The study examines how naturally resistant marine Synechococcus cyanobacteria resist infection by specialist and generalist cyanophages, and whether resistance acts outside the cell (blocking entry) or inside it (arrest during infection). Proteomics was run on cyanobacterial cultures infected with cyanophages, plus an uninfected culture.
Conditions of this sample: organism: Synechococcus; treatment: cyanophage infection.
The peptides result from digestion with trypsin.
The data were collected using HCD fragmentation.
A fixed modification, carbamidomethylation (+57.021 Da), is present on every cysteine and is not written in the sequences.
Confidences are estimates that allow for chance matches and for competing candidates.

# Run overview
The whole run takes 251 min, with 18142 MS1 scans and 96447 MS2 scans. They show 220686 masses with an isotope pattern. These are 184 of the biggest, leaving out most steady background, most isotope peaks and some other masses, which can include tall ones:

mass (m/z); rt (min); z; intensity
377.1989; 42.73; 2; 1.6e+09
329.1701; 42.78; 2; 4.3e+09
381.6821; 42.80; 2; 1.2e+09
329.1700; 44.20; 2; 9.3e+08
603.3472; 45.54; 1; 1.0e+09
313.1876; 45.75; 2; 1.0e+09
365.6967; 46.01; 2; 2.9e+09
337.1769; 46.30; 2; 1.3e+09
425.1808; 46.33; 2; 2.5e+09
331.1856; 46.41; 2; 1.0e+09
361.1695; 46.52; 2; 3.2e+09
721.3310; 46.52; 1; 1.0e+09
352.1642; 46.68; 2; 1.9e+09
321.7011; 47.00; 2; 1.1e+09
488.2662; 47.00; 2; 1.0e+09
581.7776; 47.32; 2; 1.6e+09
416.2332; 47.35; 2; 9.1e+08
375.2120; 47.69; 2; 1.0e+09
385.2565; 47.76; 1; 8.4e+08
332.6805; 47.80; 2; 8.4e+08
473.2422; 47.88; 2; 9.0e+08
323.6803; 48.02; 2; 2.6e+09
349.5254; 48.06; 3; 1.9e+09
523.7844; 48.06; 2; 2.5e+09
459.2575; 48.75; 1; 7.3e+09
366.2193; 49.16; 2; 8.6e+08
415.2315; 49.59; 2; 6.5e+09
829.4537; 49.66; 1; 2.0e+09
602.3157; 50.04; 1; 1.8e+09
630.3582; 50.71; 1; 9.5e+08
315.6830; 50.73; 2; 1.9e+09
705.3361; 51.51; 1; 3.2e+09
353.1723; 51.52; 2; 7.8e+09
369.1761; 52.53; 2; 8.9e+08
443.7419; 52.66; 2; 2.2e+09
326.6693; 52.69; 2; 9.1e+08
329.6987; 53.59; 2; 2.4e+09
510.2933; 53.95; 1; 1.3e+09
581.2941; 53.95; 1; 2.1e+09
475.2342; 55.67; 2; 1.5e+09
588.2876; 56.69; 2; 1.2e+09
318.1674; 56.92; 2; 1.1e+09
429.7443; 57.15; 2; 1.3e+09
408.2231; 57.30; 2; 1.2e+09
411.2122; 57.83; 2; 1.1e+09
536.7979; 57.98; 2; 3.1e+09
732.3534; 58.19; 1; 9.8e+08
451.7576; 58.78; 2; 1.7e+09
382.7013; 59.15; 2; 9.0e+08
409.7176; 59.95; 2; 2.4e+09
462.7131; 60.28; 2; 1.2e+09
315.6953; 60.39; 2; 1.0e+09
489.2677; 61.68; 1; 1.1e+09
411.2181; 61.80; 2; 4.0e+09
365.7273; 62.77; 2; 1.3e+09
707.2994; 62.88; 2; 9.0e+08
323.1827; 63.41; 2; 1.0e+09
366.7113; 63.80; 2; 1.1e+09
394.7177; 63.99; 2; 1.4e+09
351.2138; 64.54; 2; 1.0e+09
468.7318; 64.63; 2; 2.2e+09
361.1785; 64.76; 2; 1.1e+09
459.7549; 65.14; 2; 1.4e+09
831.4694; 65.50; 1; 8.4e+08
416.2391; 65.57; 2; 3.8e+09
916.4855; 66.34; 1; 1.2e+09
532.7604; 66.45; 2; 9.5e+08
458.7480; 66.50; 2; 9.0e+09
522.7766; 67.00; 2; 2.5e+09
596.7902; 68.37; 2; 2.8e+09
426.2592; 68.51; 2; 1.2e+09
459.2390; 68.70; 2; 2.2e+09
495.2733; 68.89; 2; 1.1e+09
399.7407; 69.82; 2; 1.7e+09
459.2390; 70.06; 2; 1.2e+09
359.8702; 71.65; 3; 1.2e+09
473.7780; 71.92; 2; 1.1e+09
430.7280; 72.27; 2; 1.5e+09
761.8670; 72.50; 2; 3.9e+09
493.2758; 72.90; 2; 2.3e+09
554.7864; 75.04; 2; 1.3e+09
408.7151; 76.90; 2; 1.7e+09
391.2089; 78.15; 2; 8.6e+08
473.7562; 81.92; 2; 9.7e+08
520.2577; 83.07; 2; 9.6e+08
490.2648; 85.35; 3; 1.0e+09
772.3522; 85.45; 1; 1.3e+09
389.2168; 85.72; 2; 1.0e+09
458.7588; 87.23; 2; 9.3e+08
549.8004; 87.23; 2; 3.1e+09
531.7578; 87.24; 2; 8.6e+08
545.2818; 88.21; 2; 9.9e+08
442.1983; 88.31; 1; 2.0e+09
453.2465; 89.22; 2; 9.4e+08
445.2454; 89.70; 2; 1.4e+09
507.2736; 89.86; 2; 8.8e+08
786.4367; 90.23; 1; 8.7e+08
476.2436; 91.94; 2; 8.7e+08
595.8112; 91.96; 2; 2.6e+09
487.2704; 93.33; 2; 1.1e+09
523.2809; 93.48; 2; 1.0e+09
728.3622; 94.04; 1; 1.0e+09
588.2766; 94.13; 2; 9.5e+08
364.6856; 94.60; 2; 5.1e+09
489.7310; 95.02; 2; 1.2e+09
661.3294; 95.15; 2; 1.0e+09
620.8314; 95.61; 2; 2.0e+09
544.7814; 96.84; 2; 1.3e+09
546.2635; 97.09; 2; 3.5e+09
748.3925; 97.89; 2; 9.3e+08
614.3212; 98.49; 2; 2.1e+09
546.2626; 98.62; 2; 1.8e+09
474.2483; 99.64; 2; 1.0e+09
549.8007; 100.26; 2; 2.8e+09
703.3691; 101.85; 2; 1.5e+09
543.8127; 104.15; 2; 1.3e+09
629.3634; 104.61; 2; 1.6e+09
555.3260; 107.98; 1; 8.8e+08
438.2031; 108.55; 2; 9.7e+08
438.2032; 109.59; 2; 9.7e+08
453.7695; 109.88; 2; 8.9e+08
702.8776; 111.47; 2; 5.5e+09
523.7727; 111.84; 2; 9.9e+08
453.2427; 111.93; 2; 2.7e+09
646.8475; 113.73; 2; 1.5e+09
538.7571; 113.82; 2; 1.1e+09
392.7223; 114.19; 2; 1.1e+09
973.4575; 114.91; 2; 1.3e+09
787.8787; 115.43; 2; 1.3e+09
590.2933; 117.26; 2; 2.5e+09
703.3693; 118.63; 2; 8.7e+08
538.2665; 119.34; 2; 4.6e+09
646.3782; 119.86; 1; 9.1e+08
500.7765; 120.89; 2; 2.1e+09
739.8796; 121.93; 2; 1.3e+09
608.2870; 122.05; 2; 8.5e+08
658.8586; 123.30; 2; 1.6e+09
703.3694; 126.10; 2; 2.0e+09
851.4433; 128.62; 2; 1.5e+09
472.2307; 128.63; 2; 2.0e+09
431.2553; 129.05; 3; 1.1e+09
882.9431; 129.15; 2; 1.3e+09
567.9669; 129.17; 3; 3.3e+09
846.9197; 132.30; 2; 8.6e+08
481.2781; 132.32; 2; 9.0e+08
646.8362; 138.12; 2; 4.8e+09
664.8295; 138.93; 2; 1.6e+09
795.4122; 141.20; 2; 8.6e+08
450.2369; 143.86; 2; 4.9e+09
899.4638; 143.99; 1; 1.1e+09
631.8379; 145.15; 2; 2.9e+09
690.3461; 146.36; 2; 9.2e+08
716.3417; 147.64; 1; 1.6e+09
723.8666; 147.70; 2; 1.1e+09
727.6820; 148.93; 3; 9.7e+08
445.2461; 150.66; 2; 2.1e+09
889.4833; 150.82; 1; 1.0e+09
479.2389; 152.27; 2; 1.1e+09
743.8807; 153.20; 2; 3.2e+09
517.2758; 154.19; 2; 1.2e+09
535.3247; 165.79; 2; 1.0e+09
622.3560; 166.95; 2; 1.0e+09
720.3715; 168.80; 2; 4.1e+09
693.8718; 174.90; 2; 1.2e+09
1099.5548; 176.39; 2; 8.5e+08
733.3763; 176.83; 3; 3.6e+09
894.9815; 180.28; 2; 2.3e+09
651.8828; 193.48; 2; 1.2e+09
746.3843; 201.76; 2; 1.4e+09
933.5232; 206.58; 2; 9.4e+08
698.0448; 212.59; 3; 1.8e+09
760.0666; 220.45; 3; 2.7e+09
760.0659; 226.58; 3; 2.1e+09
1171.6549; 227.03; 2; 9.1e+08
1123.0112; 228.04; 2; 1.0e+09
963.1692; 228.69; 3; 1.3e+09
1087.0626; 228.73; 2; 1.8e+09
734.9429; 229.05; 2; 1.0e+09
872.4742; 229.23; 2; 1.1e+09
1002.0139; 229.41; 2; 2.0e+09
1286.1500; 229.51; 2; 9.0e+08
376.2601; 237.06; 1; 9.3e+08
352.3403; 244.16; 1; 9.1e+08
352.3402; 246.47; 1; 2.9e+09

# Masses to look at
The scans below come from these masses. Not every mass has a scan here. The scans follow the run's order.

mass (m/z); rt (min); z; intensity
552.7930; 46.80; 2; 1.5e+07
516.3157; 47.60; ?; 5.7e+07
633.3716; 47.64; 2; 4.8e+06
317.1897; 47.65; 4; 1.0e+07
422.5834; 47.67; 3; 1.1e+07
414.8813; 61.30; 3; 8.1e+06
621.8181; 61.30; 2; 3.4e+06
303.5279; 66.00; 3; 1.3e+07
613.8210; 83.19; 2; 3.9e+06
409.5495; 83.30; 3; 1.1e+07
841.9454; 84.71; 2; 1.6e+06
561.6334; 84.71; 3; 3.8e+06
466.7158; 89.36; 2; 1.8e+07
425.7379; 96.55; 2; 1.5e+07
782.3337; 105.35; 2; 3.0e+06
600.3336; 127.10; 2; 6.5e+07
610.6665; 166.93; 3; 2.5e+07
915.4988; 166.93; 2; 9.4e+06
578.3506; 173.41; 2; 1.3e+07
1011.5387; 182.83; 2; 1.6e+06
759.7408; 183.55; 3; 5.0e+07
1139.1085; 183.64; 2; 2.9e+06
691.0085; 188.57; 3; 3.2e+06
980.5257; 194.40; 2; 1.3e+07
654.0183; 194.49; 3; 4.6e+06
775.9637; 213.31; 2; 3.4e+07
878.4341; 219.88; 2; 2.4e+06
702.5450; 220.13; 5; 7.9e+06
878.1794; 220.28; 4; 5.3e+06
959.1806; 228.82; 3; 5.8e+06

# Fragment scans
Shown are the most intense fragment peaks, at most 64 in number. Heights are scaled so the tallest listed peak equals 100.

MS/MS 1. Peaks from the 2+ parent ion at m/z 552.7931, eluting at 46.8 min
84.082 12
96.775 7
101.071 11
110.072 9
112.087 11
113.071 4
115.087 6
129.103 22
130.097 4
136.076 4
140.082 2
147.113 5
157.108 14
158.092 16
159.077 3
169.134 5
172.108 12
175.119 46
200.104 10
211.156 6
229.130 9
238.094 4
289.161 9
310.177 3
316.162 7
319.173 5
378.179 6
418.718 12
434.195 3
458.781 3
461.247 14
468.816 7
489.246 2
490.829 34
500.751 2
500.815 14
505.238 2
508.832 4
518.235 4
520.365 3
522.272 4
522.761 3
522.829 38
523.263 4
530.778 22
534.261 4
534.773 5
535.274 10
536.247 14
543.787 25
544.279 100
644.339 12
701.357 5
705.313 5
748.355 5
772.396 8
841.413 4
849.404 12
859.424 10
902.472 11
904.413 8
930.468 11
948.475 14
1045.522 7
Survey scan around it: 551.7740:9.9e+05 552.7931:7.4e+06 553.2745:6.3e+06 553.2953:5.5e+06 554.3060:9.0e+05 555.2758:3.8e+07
Assigned peaks: 112.087 imm(R-NH3), 157.108 y1-H2O, 158.092 y1-NH3, 159.077 internal TG, 175.119 y1, 229.130 y2-NH3, 316.162 y3-NH3, 461.247 y5, 543.787 parent-H2O++, 544.279 parent-NH3++, 644.339 b6, 701.357 b7, 748.355 y8, 772.396 b8, 841.413 b9-H2O, 849.404 y9, 859.424 b9, 902.472 a10, 930.468 b10, 948.475 y10
Peptide: RVTGTEGASAR
Conf.: 99%
Lower-ranked matches: none

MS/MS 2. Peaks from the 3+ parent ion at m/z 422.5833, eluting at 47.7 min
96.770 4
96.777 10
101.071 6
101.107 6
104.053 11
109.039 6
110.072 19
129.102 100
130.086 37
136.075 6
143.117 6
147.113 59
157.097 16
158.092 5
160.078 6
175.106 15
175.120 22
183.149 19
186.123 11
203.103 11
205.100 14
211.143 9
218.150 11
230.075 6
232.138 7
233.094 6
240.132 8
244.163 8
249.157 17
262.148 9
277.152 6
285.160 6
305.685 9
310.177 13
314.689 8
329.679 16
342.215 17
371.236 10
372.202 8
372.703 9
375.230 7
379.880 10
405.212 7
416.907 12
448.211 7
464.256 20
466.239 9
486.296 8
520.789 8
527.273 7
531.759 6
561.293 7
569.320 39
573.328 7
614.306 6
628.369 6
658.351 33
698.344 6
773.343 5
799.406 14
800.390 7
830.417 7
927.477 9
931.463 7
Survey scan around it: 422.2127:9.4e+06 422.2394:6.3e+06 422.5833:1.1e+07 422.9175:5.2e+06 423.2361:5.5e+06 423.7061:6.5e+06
Assigned peaks: 101.107 a1, 110.072 imm(H), 158.092 y1-NH3, 175.120 y1, 262.148 y2, 285.160 y5++, 375.230 y3, 379.880 y10+++, 416.907 parent-NH3+++, 464.256 y8++, 520.789 y9++, 569.320 y5, 799.406 y7
Peptide: KPLKTEGHLSR
Conf.: 99%
Lower-ranked matches: none

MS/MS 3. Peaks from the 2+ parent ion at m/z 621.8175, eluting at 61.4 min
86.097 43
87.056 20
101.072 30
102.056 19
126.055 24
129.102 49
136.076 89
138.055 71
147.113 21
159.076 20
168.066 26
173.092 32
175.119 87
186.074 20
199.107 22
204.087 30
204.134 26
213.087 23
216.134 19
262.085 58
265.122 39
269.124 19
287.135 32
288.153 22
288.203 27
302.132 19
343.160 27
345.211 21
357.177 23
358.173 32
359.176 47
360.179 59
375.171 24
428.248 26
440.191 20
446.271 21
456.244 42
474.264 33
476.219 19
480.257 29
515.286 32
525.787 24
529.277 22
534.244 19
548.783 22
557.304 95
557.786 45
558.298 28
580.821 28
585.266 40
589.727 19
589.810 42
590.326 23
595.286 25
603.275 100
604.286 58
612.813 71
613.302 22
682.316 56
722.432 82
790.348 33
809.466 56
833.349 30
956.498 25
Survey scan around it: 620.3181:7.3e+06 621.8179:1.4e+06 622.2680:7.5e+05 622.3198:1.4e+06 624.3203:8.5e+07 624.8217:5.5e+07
Assigned peaks: 86.097 imm(L/I), 101.072 a2, 175.119 y1, 269.124 b4-H2O, 287.135 b4, 288.203 y2, 525.787 y10-CH4SO++, 529.277 y9++, 548.783 y10-H2O++, 557.786 y10++, 612.813 parent-H2O++, 613.302 parent-NH3++, 722.432 y6, 809.466 y7, 956.498 y8
Peptide: GAGTM[+15.9949]SPHTVLR
Conf.: 99%
Lower-ranked matches: none

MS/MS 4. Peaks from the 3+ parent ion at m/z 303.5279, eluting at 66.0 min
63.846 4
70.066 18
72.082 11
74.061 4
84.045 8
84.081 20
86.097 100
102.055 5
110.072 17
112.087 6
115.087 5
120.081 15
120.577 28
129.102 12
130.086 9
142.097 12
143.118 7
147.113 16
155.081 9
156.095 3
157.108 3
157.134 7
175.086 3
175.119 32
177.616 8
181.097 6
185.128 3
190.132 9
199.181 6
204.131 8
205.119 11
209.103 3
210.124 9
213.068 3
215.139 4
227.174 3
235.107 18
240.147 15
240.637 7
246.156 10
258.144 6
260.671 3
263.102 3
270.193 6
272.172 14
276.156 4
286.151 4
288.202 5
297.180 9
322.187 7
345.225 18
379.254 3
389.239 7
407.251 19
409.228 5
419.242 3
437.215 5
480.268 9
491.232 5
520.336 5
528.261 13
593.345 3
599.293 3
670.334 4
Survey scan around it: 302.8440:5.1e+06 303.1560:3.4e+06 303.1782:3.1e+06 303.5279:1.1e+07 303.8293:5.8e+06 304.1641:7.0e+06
Assigned peaks: 74.061 y1++, 84.045 imm(E-H2O), 84.081 imm(K-NH3), 86.097 imm(L/I), 102.055 imm(E), 110.072 imm(H), 112.087 imm(R-NH3), 129.102 y1-H2O, 130.086 y1-NH3, 147.113 y1, 204.131 b3++, 258.144 y2-H2O, 260.671 b4++, 270.193 b2, 276.156 y2, 379.254 a3, 389.239 y3, 407.251 b3, 520.336 b4
Peptide: RLHILEK
Conf.: 45%
Lower-ranked matches: RIHILEK (confidence 45%)
Leucine and isoleucine cannot be told apart here.

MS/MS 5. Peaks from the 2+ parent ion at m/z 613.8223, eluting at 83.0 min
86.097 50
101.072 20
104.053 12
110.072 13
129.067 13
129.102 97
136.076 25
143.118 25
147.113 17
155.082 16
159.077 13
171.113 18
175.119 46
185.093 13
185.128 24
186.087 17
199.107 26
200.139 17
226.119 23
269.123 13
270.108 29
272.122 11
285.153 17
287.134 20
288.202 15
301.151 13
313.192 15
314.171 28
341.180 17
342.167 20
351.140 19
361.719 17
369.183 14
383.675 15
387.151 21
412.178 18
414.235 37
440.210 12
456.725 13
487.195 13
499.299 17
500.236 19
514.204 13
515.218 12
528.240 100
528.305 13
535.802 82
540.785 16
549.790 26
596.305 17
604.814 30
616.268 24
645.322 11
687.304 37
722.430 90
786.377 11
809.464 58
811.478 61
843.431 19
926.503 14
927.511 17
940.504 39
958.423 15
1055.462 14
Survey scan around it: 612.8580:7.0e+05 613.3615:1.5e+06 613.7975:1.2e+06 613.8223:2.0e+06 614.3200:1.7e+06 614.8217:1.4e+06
Compared with scan 3, this peptide measures about 15.99 Da lighter. The peaks in common include that scan's b4, y1, y2, y6 and y7. Moved by the same mass, divided by the ion's charge: that scan's y8 to 940.504, y10++ to 549.790.
Assigned peaks: 86.097 imm(L/I), 101.072 a2, 104.053 imm(M), 110.072 imm(H), 129.067 b2, 175.119 y1, 186.087 b3, 269.123 b4-H2O, 287.134 b4, 288.202 y2, 361.719 y6++, 487.195 b6-H2O, 540.785 y10-H2O++, 549.790 y10++, 604.814 parent-H2O++, 722.430 y6, 809.464 y7, 940.504 y8
Peptide: GAGTMSPHTVLR
Conf.: 99%
Lower-ranked matches: none

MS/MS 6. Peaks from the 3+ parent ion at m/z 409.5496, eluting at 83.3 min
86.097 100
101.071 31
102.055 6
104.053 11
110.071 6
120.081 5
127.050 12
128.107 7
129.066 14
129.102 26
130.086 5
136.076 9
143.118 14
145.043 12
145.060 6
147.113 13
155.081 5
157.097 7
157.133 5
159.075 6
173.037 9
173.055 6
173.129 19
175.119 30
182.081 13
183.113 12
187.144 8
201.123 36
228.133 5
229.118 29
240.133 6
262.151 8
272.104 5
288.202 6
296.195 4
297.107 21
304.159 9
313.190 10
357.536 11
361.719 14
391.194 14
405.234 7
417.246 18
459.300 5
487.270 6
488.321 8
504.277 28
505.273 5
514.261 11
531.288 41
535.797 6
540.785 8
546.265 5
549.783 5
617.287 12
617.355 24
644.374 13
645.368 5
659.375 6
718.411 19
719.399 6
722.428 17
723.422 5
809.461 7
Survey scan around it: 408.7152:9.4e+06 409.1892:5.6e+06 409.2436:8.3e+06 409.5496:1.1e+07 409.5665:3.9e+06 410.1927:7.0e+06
The same neutral mass as scan 5, in a different charge state and at about the same time. The peaks in common include that scan's b2, y1, y2, y6, y6++, y7 and y10++.
Assigned peaks: 86.097 imm(L/I), 101.071 a2, 104.053 imm(M), 110.071 imm(H), 129.066 b2, 175.119 y1, 288.202 y2, 313.190 y5++, 361.719 y6++, 405.234 y7++, 488.321 y4, 540.785 y10-H2O++, 549.783 y10++, 722.428 y6, 809.461 y7
Peptide: GAGTMSPHTVLR
Conf.: 99%
Lower-ranked matches: none

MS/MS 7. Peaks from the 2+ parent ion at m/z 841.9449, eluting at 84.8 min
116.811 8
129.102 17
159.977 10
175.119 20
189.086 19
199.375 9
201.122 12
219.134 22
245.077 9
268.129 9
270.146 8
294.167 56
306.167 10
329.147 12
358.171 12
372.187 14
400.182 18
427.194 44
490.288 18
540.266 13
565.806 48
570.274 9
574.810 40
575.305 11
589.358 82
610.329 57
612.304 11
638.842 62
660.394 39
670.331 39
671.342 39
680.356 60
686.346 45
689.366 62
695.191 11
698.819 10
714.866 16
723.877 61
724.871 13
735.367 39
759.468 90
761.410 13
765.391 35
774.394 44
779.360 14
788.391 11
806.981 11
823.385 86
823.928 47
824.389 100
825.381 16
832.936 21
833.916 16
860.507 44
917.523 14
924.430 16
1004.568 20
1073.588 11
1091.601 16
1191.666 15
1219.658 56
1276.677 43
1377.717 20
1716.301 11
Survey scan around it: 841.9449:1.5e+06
Assigned peaks: 189.086 internal TS, 201.122 y2-H2O, 219.134 y2, 294.167 b2, 306.167 y3, 490.288 b4, 565.806 b12-H2O++, 574.810 b12++, 589.358 b5, 610.329 b13++, 638.842 b14++, 660.394 b6, 680.356 b15-H2O++, 689.366 b15++, 723.877 b16-H2O++, 759.468 b7, 774.394 b17-H2O++, 823.385 y10, 832.936 parent-H2O++, 860.507 b8, 917.523 b9, 924.430 y11, 1004.568 b10, 1073.588 b11-H2O, 1091.601 b11, 1191.666 a13, 1219.658 b13, 1276.677 b14, 1377.717 b15
Peptide: RHPVVAVTGSSGAGTSTV
Conf.: 99%
Lower-ranked matches: none

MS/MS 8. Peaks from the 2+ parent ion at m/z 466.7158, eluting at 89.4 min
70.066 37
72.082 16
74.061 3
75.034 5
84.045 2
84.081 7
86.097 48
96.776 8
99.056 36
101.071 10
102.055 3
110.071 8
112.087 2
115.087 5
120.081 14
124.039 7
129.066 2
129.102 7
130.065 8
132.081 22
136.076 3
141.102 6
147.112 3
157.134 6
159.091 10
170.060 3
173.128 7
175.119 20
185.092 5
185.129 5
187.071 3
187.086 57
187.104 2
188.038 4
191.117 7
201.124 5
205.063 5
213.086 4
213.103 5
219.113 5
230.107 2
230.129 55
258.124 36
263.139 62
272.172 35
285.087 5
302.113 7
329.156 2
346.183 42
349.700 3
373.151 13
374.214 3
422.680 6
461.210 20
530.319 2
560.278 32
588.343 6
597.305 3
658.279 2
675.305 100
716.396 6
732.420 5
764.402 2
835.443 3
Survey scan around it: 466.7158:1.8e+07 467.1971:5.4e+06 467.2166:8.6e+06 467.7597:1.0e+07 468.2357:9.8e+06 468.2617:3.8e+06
Assigned peaks: 72.082 imm(V), 112.087 imm(R-NH3), 159.091 imm(W), 175.119 y1, 230.129 a2, 258.124 b2, 302.113 internal WD, 329.156 y3-NH3, 346.183 y3, 373.151 b3, 422.680 y7-NH3++, 461.210 y4, 560.278 y5, 658.279 y6-NH3, 675.305 y6
Peptide: AWDVDGNR
Conf.: 99%
Lower-ranked matches: none

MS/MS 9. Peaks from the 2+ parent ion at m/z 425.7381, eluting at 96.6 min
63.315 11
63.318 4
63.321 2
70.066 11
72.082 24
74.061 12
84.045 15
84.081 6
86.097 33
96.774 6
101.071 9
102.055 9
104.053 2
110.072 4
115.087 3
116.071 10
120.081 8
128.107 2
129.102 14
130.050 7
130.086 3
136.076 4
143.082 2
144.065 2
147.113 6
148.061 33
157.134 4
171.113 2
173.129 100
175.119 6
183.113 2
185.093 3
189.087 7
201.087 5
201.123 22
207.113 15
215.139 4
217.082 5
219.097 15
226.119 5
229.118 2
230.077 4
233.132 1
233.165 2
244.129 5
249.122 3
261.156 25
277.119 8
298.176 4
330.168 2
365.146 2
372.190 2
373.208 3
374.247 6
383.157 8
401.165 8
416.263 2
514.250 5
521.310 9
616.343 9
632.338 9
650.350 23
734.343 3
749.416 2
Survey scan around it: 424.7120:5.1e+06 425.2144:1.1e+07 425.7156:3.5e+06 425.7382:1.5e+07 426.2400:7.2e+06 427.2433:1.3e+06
Assigned peaks: none made
Peptide: unassigned

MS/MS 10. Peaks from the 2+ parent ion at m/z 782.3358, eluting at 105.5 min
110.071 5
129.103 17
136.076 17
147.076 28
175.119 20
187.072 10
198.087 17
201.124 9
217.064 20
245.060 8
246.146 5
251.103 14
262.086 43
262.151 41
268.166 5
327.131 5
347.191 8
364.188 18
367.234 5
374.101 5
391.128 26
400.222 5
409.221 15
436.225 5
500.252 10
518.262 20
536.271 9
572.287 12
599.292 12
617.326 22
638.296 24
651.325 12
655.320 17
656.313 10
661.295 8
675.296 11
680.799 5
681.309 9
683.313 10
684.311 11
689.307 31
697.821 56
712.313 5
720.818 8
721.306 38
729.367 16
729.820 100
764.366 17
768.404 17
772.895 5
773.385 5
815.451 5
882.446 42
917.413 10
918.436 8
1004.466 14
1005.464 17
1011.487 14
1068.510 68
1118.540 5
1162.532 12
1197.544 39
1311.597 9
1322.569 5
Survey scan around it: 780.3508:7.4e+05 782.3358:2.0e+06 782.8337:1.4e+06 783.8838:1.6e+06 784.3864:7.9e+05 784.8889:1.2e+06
Assigned peaks: none made
Peptide: no confident match

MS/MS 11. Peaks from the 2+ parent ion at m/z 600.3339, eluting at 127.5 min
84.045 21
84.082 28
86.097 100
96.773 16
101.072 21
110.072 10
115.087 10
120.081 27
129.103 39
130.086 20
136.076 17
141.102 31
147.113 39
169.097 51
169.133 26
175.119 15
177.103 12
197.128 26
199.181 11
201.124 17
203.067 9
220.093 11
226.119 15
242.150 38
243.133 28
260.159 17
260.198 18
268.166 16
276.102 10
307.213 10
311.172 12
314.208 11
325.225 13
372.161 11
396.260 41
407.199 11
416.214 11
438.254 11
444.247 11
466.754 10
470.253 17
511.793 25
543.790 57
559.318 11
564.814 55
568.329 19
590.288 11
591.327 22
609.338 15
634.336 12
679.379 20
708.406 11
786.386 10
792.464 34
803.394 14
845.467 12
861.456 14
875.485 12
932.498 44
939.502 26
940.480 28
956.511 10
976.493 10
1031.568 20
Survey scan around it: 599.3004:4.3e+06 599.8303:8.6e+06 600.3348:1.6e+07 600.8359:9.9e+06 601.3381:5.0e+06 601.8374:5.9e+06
Assigned peaks: 84.082 imm(K-NH3), 86.097 imm(L/I), 110.072 imm(H), 129.103 y1-H2O, 130.086 y1-NH3, 136.076 imm(Y), 141.102 a2, 147.113 y1, 169.097 b2, 260.198 y2, 268.166 b3, 466.754 y7++, 564.814 y9++, 591.327 b6, 609.338 y4, 708.406 y5, 845.467 y6, 932.498 y7, 1031.568 y8
Peptide: APVSHVWYLK
Conf.: 99%
Lower-ranked matches: none

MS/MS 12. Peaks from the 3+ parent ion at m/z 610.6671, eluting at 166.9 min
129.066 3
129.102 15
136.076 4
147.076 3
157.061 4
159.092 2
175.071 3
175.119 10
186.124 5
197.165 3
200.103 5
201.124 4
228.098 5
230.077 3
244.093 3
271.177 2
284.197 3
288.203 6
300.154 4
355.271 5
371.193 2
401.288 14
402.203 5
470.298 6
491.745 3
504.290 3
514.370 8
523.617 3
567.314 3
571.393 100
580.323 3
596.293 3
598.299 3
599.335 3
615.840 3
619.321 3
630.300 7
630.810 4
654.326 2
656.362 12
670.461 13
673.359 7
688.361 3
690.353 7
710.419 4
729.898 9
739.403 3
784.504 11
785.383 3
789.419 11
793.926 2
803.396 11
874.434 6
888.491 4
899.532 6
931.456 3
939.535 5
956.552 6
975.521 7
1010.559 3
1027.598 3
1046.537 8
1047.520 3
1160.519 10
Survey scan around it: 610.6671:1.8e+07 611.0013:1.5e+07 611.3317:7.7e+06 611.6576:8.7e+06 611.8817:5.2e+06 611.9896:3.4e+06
Assigned peaks: 129.066 internal AG, 175.119 y1, 230.077 internal DN, 244.093 internal AGD, 271.177 y2-NH3, 284.197 internal GLL, 288.203 y2, 355.271 b3, 401.288 y3, 402.203 b7++, 470.298 b4, 514.370 y4, 571.393 y5, 599.335 b5, 630.300 b12++, 656.362 b6, 670.461 y6, 739.403 b7-CH4SO, 784.504 y7, 785.383 b7-H2O, 803.396 b7, 874.434 b8, 899.532 y8, 931.456 b9, 939.535 y9-NH3, 956.552 y9, 1010.559 y10-NH3, 1027.598 y10, 1160.519 b11
Peptide: KLLDEGM[+15.9949]AGDNVGLLLR
Conf.: 99%
Lower-ranked matches: none

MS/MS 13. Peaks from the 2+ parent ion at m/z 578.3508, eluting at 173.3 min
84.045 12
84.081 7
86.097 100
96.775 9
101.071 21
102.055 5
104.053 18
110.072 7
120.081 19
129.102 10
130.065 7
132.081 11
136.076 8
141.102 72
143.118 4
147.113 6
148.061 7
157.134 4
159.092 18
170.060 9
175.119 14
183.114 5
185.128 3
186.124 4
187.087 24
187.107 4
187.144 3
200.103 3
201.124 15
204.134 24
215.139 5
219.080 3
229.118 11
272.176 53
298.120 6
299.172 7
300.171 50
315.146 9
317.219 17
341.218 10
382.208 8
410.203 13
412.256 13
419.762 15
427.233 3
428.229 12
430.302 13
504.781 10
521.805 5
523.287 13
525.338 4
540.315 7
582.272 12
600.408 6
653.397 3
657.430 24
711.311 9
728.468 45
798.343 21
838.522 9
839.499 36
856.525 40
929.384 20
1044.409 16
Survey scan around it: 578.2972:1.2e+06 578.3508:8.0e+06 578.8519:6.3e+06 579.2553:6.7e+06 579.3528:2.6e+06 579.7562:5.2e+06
Assigned peaks: 84.045 imm(Q-NH3), 84.081 imm(K-NH3), 86.097 imm(L/I), 101.071 imm(Q), 129.102 y1-H2O, 147.113 y1, 159.092 imm(W), 186.124 y2-H2O, 187.107 y2-NH3, 200.103 internal QA, 204.134 y2, 272.176 a2, 299.172 internal AGAV, 300.171 b2, 315.146 internal WQ, 317.219 y3, 341.218 internal GAVL, 428.229 b3, 430.302 y4, 521.805 y10++, 600.408 y6, 657.430 y7, 728.468 y8, 839.499 y9-NH3, 856.525 y9
Peptide: LWQAGAVLLGK
Conf.: 99%
Lower-ranked matches: none
Likely interfering peptide: LDMSEFMER/2 at m/z 579.25, with 175.119 y1, 229.118 b2, 582.272 y4, 711.311 y5, 798.343 y6, 929.384 y7, 1044.409 y8

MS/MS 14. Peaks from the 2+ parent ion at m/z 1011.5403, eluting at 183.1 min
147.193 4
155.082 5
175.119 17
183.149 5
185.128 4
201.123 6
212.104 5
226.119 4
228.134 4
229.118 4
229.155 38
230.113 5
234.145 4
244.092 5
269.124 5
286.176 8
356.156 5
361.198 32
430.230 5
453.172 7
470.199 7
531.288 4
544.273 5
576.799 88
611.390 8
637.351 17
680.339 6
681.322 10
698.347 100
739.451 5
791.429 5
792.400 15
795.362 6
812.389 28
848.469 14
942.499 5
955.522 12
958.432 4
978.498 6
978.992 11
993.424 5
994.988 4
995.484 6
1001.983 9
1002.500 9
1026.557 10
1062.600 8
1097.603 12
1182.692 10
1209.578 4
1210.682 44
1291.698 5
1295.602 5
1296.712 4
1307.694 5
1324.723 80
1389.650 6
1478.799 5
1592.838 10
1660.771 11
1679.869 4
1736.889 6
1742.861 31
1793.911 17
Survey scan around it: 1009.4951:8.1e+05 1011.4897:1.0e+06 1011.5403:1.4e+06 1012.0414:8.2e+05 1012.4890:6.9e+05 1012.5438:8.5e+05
Assigned peaks: 155.082 internal PG, 185.128 internal AI, 201.123 internal LD-CO, 212.104 internal NP, 228.134 internal IN, 229.118 internal LD, 229.155 y2, 230.113 internal QT, 269.124 internal NPG, 286.176 y3, 356.156 internal PGNS, 430.230 y5, 470.199 internal PGNSGG, 544.273 y6, 611.390 b5, 680.339 y8-H2O, 681.322 y8-NH3, 698.347 y8, 739.451 b6, 795.362 y9-NH3, 812.389 y9, 955.522 b8, 978.498 y11-H2O, 1026.557 b9, 1097.603 b10, 1182.692 a11, 1210.682 b11, 1307.694 b12-NH3, 1324.723 b12, 1478.799 b14, 1592.838 b15, 1679.869 b16, 1736.889 b17, 1793.911 b18
Peptide: RLDLIQTDAAINPGNSGGPL
Conf.: 99%
Lower-ranked matches: none

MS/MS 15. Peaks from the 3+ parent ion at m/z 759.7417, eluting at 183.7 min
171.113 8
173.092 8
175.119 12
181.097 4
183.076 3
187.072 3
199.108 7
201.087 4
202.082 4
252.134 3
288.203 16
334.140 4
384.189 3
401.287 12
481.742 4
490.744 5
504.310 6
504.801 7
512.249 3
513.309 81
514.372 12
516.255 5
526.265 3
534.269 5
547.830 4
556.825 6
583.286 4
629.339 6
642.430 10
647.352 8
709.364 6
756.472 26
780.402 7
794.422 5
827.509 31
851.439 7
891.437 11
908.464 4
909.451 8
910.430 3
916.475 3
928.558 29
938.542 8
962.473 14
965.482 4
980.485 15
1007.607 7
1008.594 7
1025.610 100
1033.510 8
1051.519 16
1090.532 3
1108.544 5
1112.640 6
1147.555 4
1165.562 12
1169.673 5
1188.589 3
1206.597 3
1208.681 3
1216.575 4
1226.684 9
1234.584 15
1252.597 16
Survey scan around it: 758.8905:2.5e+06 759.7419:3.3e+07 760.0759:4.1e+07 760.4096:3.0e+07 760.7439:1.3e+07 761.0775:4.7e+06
Assigned peaks: 171.113 internal PT-CO, 173.092 a2, 175.119 y1, 181.097 internal PT-H2O, 183.076 b2-H2O, 187.072 internal DA, 199.108 internal PT, 201.087 b2, 202.082 internal GGS, 288.203 y2, 334.140 internal FDA, 384.189 internal PTAN, 401.287 y3, 481.742 b9-H2O++, 490.744 b9++, 504.801 y9-NH3++, 512.249 internal PTANQ, 513.309 y9++, 514.372 y4, 516.255 b5-H2O, 526.265 b10++, 534.269 b5, 556.825 y10++, 583.286 b12++, 629.339 b6-H2O, 642.430 y5, 647.352 b6, 709.364 internal PVHLFD, 756.472 y6, 794.422 b7, 827.509 y7, 891.437 b8-H2O, 909.451 b8, 928.558 y8, 962.473 b9-H2O, 980.485 b9, 1007.607 y9-H2O, 1025.610 y9, 1033.510 b10-H2O, 1051.519 b10, 1090.532 b11-H2O, 1108.544 b11, 1112.640 y10, 1147.555 b12-H2O, 1165.562 b12, 1169.673 y11, 1208.681 y12-H2O, 1226.684 y12, 1234.584 b13-H2O, 1252.597 b13
Peptide: EAPVHLFDAAGGSPTANQLILR
Conf.: 99%
Lower-ranked matches: none

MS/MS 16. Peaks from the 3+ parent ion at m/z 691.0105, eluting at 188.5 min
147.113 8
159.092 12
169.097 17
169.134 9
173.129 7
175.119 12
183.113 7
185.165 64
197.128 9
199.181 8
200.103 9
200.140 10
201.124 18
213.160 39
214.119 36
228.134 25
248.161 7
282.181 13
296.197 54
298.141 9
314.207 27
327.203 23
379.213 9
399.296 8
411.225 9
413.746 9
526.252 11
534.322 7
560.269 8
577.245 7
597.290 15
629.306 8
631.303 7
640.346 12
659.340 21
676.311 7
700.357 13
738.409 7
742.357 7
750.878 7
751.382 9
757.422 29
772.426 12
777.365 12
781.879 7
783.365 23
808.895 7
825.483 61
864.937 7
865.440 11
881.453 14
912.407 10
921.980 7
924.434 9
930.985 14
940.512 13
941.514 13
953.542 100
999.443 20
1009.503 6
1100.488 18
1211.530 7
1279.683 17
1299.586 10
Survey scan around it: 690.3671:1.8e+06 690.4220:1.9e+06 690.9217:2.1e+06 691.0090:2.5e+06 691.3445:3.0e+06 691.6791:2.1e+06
Assigned peaks: 147.113 y1, 159.092 imm(W), 185.165 a2, 213.160 b2, 248.161 y2, 282.181 internal PAI, 411.225 y3, 526.252 y4, 597.290 y5, 659.340 b6, 742.357 y13++, 772.426 b7, 781.879 y14-H2O++, 783.365 y6, 912.407 y7, 999.443 y8, 1100.488 y9, 1211.530 y10-NH3, 1299.586 y11
Peptide: LVYDPAIAQTSEWADYTK
Conf.: 99%
Lower-ranked matches: none

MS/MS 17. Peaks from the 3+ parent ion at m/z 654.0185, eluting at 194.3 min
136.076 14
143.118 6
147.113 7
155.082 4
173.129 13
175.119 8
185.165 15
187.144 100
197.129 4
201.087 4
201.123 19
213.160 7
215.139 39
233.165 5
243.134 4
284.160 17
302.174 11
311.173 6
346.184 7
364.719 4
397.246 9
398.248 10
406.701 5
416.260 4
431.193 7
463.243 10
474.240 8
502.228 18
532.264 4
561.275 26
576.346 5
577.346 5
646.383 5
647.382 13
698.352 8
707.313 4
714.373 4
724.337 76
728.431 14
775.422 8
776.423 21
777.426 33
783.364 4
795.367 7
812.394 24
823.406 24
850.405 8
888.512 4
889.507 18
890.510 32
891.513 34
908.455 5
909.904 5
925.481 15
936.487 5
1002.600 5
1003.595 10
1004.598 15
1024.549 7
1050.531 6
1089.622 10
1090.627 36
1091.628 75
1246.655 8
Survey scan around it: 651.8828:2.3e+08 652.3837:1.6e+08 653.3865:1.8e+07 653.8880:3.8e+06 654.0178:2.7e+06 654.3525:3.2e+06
Assigned peaks: 136.076 imm(Y), 175.119 y1, 185.165 a2, 213.160 b2, 311.173 internal PVN, 346.184 y3, 431.193 internal PGFE, 474.240 y4, 502.228 internal PGFEA, 561.275 y5, 707.313 y6-NH3, 724.337 y6, 823.406 y7, 936.487 y8, 1024.549 b10, 1050.531 y9, 1246.655 y11
Peptide: LVPGFEAPVNLVYSQGNR
Conf.: 99%
Lower-ranked matches: none

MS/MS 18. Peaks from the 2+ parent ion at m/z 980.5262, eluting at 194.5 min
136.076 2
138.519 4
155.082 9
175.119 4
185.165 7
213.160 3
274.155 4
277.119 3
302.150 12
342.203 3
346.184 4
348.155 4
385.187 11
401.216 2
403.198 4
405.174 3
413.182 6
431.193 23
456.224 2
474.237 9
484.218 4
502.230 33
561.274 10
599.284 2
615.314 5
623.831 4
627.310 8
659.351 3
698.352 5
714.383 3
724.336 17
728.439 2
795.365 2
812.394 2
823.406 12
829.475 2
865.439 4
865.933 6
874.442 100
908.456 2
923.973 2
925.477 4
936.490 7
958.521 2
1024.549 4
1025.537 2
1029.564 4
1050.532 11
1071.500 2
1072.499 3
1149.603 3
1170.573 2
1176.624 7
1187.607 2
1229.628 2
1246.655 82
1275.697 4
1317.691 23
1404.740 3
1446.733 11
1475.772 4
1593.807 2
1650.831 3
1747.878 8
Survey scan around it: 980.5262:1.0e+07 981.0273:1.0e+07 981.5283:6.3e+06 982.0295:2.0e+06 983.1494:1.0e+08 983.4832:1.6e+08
Same neutral mass as scan 17, in a different charge state and at about the same time. Recurring here: that scan's y1, y3, y5, y6, y7, y8, y9 and y11.
Assigned peaks: 136.076 imm(Y), 155.082 internal PG, 175.119 y1, 185.165 a2, 213.160 b2, 277.119 internal FE, 302.150 internal PGF, 346.184 y3, 348.155 internal FEA, 431.193 internal PGFE, 502.230 internal PGFEA, 561.274 y5, 599.284 internal PGFEAP, 615.314 y11-NH3++, 623.831 y11++, 659.351 y12++, 714.383 b7, 724.336 y6, 823.406 y7, 865.439 y16-H2O++, 865.933 y16-NH3++, 874.442 y16++, 923.973 y17++, 936.490 y8, 1024.549 b10, 1050.532 y9, 1149.603 y10, 1229.628 y11-NH3, 1246.655 y11, 1317.691 y12, 1446.733 y13, 1593.807 y14, 1650.831 y15, 1747.878 y16
Peptide: LVPGFEAPVNLVYSQGNR
Conf.: 90%
Lower-ranked matches: none
Likely interfering peptide: ILDLM[+15.9949]DAVDESIPEPER/2 at m/z 979.48, with 342.203 b3, 401.216 y3, 627.310 y5, 1071.500 y9

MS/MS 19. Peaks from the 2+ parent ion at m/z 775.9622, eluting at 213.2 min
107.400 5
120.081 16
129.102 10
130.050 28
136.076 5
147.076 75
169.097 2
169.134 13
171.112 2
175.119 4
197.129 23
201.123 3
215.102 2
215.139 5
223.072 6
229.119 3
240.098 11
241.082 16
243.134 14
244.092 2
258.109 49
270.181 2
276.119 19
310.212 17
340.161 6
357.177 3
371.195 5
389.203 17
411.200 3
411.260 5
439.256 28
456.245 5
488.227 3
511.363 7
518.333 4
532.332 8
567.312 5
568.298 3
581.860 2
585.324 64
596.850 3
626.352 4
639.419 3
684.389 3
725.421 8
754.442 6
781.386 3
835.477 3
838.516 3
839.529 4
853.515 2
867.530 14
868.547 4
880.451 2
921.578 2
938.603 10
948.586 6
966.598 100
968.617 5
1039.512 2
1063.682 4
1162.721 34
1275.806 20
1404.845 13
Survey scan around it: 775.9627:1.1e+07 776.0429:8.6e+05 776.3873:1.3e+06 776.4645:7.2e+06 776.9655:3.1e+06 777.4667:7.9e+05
Assigned peaks: 130.050 y1-NH3, 147.076 y1, 169.134 internal VP-CO, 171.112 internal IG, 197.129 internal VP, 201.123 internal DL-CO, 215.139 internal LE-CO, 229.119 internal DL, 243.134 internal LE, 244.092 internal QD, 258.109 y2-H2O, 270.181 internal GLV, 276.119 y2, 310.212 internal LVP, 357.177 internal QDL, 371.195 y3-H2O, 389.203 y3, 439.256 internal PVLE, 456.245 internal LVQD, 511.363 b5, 532.332 b10++, 567.312 y5-H2O, 568.298 y5-NH3, 581.860 b11++, 585.324 y5, 639.419 b6, 684.389 y6, 754.442 b7, 839.529 a8, 867.530 b8, 938.603 a9, 948.586 b9-H2O, 966.598 b9, 1162.721 b11, 1275.806 b12, 1404.845 b13
Peptide: KIGLVQDLVPVLEQ
Conf.: 99%
Lower-ranked matches: none

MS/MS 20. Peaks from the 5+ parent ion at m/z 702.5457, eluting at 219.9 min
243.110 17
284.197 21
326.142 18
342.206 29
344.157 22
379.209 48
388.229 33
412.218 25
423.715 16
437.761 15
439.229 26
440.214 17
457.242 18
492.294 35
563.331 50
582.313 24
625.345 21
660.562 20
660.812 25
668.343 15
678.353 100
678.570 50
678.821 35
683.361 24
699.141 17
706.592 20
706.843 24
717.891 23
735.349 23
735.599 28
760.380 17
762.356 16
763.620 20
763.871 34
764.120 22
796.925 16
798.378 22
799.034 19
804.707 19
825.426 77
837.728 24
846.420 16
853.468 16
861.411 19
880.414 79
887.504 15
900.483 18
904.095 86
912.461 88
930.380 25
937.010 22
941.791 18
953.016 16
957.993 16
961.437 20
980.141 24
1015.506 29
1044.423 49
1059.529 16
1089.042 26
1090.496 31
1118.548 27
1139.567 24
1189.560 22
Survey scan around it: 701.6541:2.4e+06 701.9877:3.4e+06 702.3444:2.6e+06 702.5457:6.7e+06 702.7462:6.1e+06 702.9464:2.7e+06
Assigned peaks: 243.110 b3, 326.142 b4-H2O, 344.157 b4, 388.229 y4, 423.715 y8++, 439.229 b5-H2O, 440.214 b5-NH3, 457.242 b5, 582.313 y6, 683.361 y7, 798.378 y15++, 804.707 y22+++, 837.728 y23+++, 846.420 y8, 861.411 y24+++, 880.414 y25+++, 904.095 y26+++, 941.791 y27+++, 961.437 y9, 980.141 y28+++, 1090.496 y10, 1189.560 y11
Peptide: AGNTLLDIAGAVEDHVKAHGYSVVEDYTGHGVGR at M+1
Conf.: 90%
Lower-ranked matches: none

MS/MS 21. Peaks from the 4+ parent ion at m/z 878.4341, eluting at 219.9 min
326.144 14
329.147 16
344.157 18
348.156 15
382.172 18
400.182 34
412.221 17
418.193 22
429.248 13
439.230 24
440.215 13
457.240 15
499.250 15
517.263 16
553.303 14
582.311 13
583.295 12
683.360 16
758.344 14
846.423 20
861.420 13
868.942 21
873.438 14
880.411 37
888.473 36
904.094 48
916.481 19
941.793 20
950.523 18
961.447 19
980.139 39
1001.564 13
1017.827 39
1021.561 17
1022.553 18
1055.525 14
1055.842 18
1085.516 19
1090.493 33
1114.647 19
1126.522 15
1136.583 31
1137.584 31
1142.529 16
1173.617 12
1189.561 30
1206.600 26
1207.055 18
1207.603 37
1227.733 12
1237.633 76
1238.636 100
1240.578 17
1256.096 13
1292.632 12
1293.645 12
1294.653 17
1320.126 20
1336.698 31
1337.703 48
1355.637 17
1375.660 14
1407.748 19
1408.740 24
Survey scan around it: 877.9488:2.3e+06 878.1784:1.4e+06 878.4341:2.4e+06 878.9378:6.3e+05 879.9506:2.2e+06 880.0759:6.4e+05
Assigned peaks: 326.144 b4-H2O, 344.157 b4, 429.248 a5, 439.230 b5-H2O, 440.215 b5-NH3, 457.240 b5, 553.303 b6-NH3, 582.311 y6, 683.360 y7, 846.423 y8, 861.420 y24+++, 873.438 parent-NH3++++, 880.411 y25+++, 888.473 b18++, 904.094 y26+++, 941.793 y27+++, 961.447 y9, 980.139 y28+++, 1017.827 y29+++, 1055.525 y30+++, 1090.493 y10, 1189.561 y11, 1256.096 y23++, 1320.126 y25++, 1355.637 y26++, 1375.660 y13
Peptide: AGNTLLDIAGAVEDHVKAHGYSVVEDYTGHGVGR at M+3
Conf.: 90%
Lower-ranked matches: none

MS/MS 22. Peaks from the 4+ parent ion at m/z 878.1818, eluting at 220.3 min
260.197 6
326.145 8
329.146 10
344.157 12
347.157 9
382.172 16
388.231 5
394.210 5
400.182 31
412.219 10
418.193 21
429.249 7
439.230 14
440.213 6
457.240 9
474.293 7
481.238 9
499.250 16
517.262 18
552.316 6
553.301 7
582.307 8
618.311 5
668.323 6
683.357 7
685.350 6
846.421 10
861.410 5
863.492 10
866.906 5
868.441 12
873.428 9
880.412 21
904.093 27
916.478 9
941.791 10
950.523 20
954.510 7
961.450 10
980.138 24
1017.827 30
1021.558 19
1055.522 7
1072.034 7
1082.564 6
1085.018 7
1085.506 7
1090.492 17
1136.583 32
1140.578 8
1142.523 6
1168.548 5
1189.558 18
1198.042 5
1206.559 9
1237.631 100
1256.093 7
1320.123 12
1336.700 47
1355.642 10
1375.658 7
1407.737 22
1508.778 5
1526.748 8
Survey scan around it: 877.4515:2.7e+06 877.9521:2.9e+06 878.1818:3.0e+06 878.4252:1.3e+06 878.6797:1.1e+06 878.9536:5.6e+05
Assigned peaks: 326.145 b4-H2O, 344.157 b4, 388.231 y4, 439.230 b5-H2O, 440.213 b5-NH3, 457.240 b5, 552.316 b6-H2O, 553.301 b6-NH3, 582.307 y6, 668.323 b7-NH3, 683.357 y7, 685.350 b7, 846.421 y8, 861.410 y24+++, 866.906 y16++, 873.428 parent-NH3++++, 880.412 y25+++, 904.093 y26+++, 941.791 y27+++, 961.450 y9, 980.138 y28+++, 1017.827 y29+++, 1055.522 y30+++, 1090.492 y10, 1189.558 y11, 1198.042 y22-NH3++, 1206.559 y22++, 1256.093 y23++, 1320.123 y25++, 1355.642 y26++, 1375.658 y13
Peptide: AGNTLLDIAGAVEDHVKAHGYSVVEDYTGHGVGR at M+2
Conf.: 90%
Lower-ranked matches: none

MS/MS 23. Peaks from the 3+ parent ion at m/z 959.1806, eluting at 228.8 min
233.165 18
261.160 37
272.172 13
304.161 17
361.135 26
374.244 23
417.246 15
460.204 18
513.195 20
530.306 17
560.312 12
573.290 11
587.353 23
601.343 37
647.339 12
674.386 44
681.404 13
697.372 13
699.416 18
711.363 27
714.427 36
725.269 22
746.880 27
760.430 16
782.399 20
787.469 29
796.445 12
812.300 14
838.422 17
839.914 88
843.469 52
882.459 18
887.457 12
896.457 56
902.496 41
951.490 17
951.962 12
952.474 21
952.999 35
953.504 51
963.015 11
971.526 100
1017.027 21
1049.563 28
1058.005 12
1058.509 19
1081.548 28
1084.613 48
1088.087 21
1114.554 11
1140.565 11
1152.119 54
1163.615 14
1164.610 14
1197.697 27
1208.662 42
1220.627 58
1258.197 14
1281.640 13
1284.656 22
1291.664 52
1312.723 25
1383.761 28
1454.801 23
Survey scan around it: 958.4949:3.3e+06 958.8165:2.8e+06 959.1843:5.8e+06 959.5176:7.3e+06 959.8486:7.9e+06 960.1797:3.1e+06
Assigned peaks: none made
Peptide: no reliable match

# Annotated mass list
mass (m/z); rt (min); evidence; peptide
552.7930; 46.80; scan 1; RVTGTEGASAR
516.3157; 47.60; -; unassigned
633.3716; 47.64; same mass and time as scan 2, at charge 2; KPLKTEGHLSR
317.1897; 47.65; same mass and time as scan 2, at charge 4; KPLKTEGHLSR
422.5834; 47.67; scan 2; KPLKTEGHLSR
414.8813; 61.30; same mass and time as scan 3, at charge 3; GAGTM[+15.9949]SPHTVLR
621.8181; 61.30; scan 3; GAGTM[+15.9949]SPHTVLR
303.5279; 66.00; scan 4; RLHILEK (I or L uncertain)
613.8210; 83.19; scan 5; GAGTMSPHTVLR
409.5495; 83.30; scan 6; GAGTMSPHTVLR
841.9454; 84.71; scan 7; RHPVVAVTGSSGAGTSTV
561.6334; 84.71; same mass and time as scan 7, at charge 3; RHPVVAVTGSSGAGTSTV
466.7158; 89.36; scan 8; AWDVDGNR
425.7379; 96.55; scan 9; unassigned
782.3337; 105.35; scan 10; unassigned
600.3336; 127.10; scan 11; APVSHVWYLK
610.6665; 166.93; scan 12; KLLDEGM[+15.9949]AGDNVGLLLR
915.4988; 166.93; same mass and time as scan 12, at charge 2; KLLDEGM[+15.9949]AGDNVGLLLR
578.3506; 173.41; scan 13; LWQAGAVLLGK
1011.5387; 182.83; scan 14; RLDLIQTDAAINPGNSGGPL
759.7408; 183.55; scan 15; EAPVHLFDAAGGSPTANQLILR
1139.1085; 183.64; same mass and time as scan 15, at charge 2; EAPVHLFDAAGGSPTANQLILR
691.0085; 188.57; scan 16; LVYDPAIAQTSEWADYTK
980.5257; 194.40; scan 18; LVPGFEAPVNLVYSQGNR
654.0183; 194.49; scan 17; LVPGFEAPVNLVYSQGNR
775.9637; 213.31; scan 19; KIGLVQDLVPVLEQ
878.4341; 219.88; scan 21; AGNTLLDIAGAVEDHVKAHGYSVVEDYTGHGVGR at M+3
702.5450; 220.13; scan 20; AGNTLLDIAGAVEDHVKAHGYSVVEDYTGHGVGR at M+1
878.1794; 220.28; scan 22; AGNTLLDIAGAVEDHVKAHGYSVVEDYTGHGVGR at M+2
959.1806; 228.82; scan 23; unassigned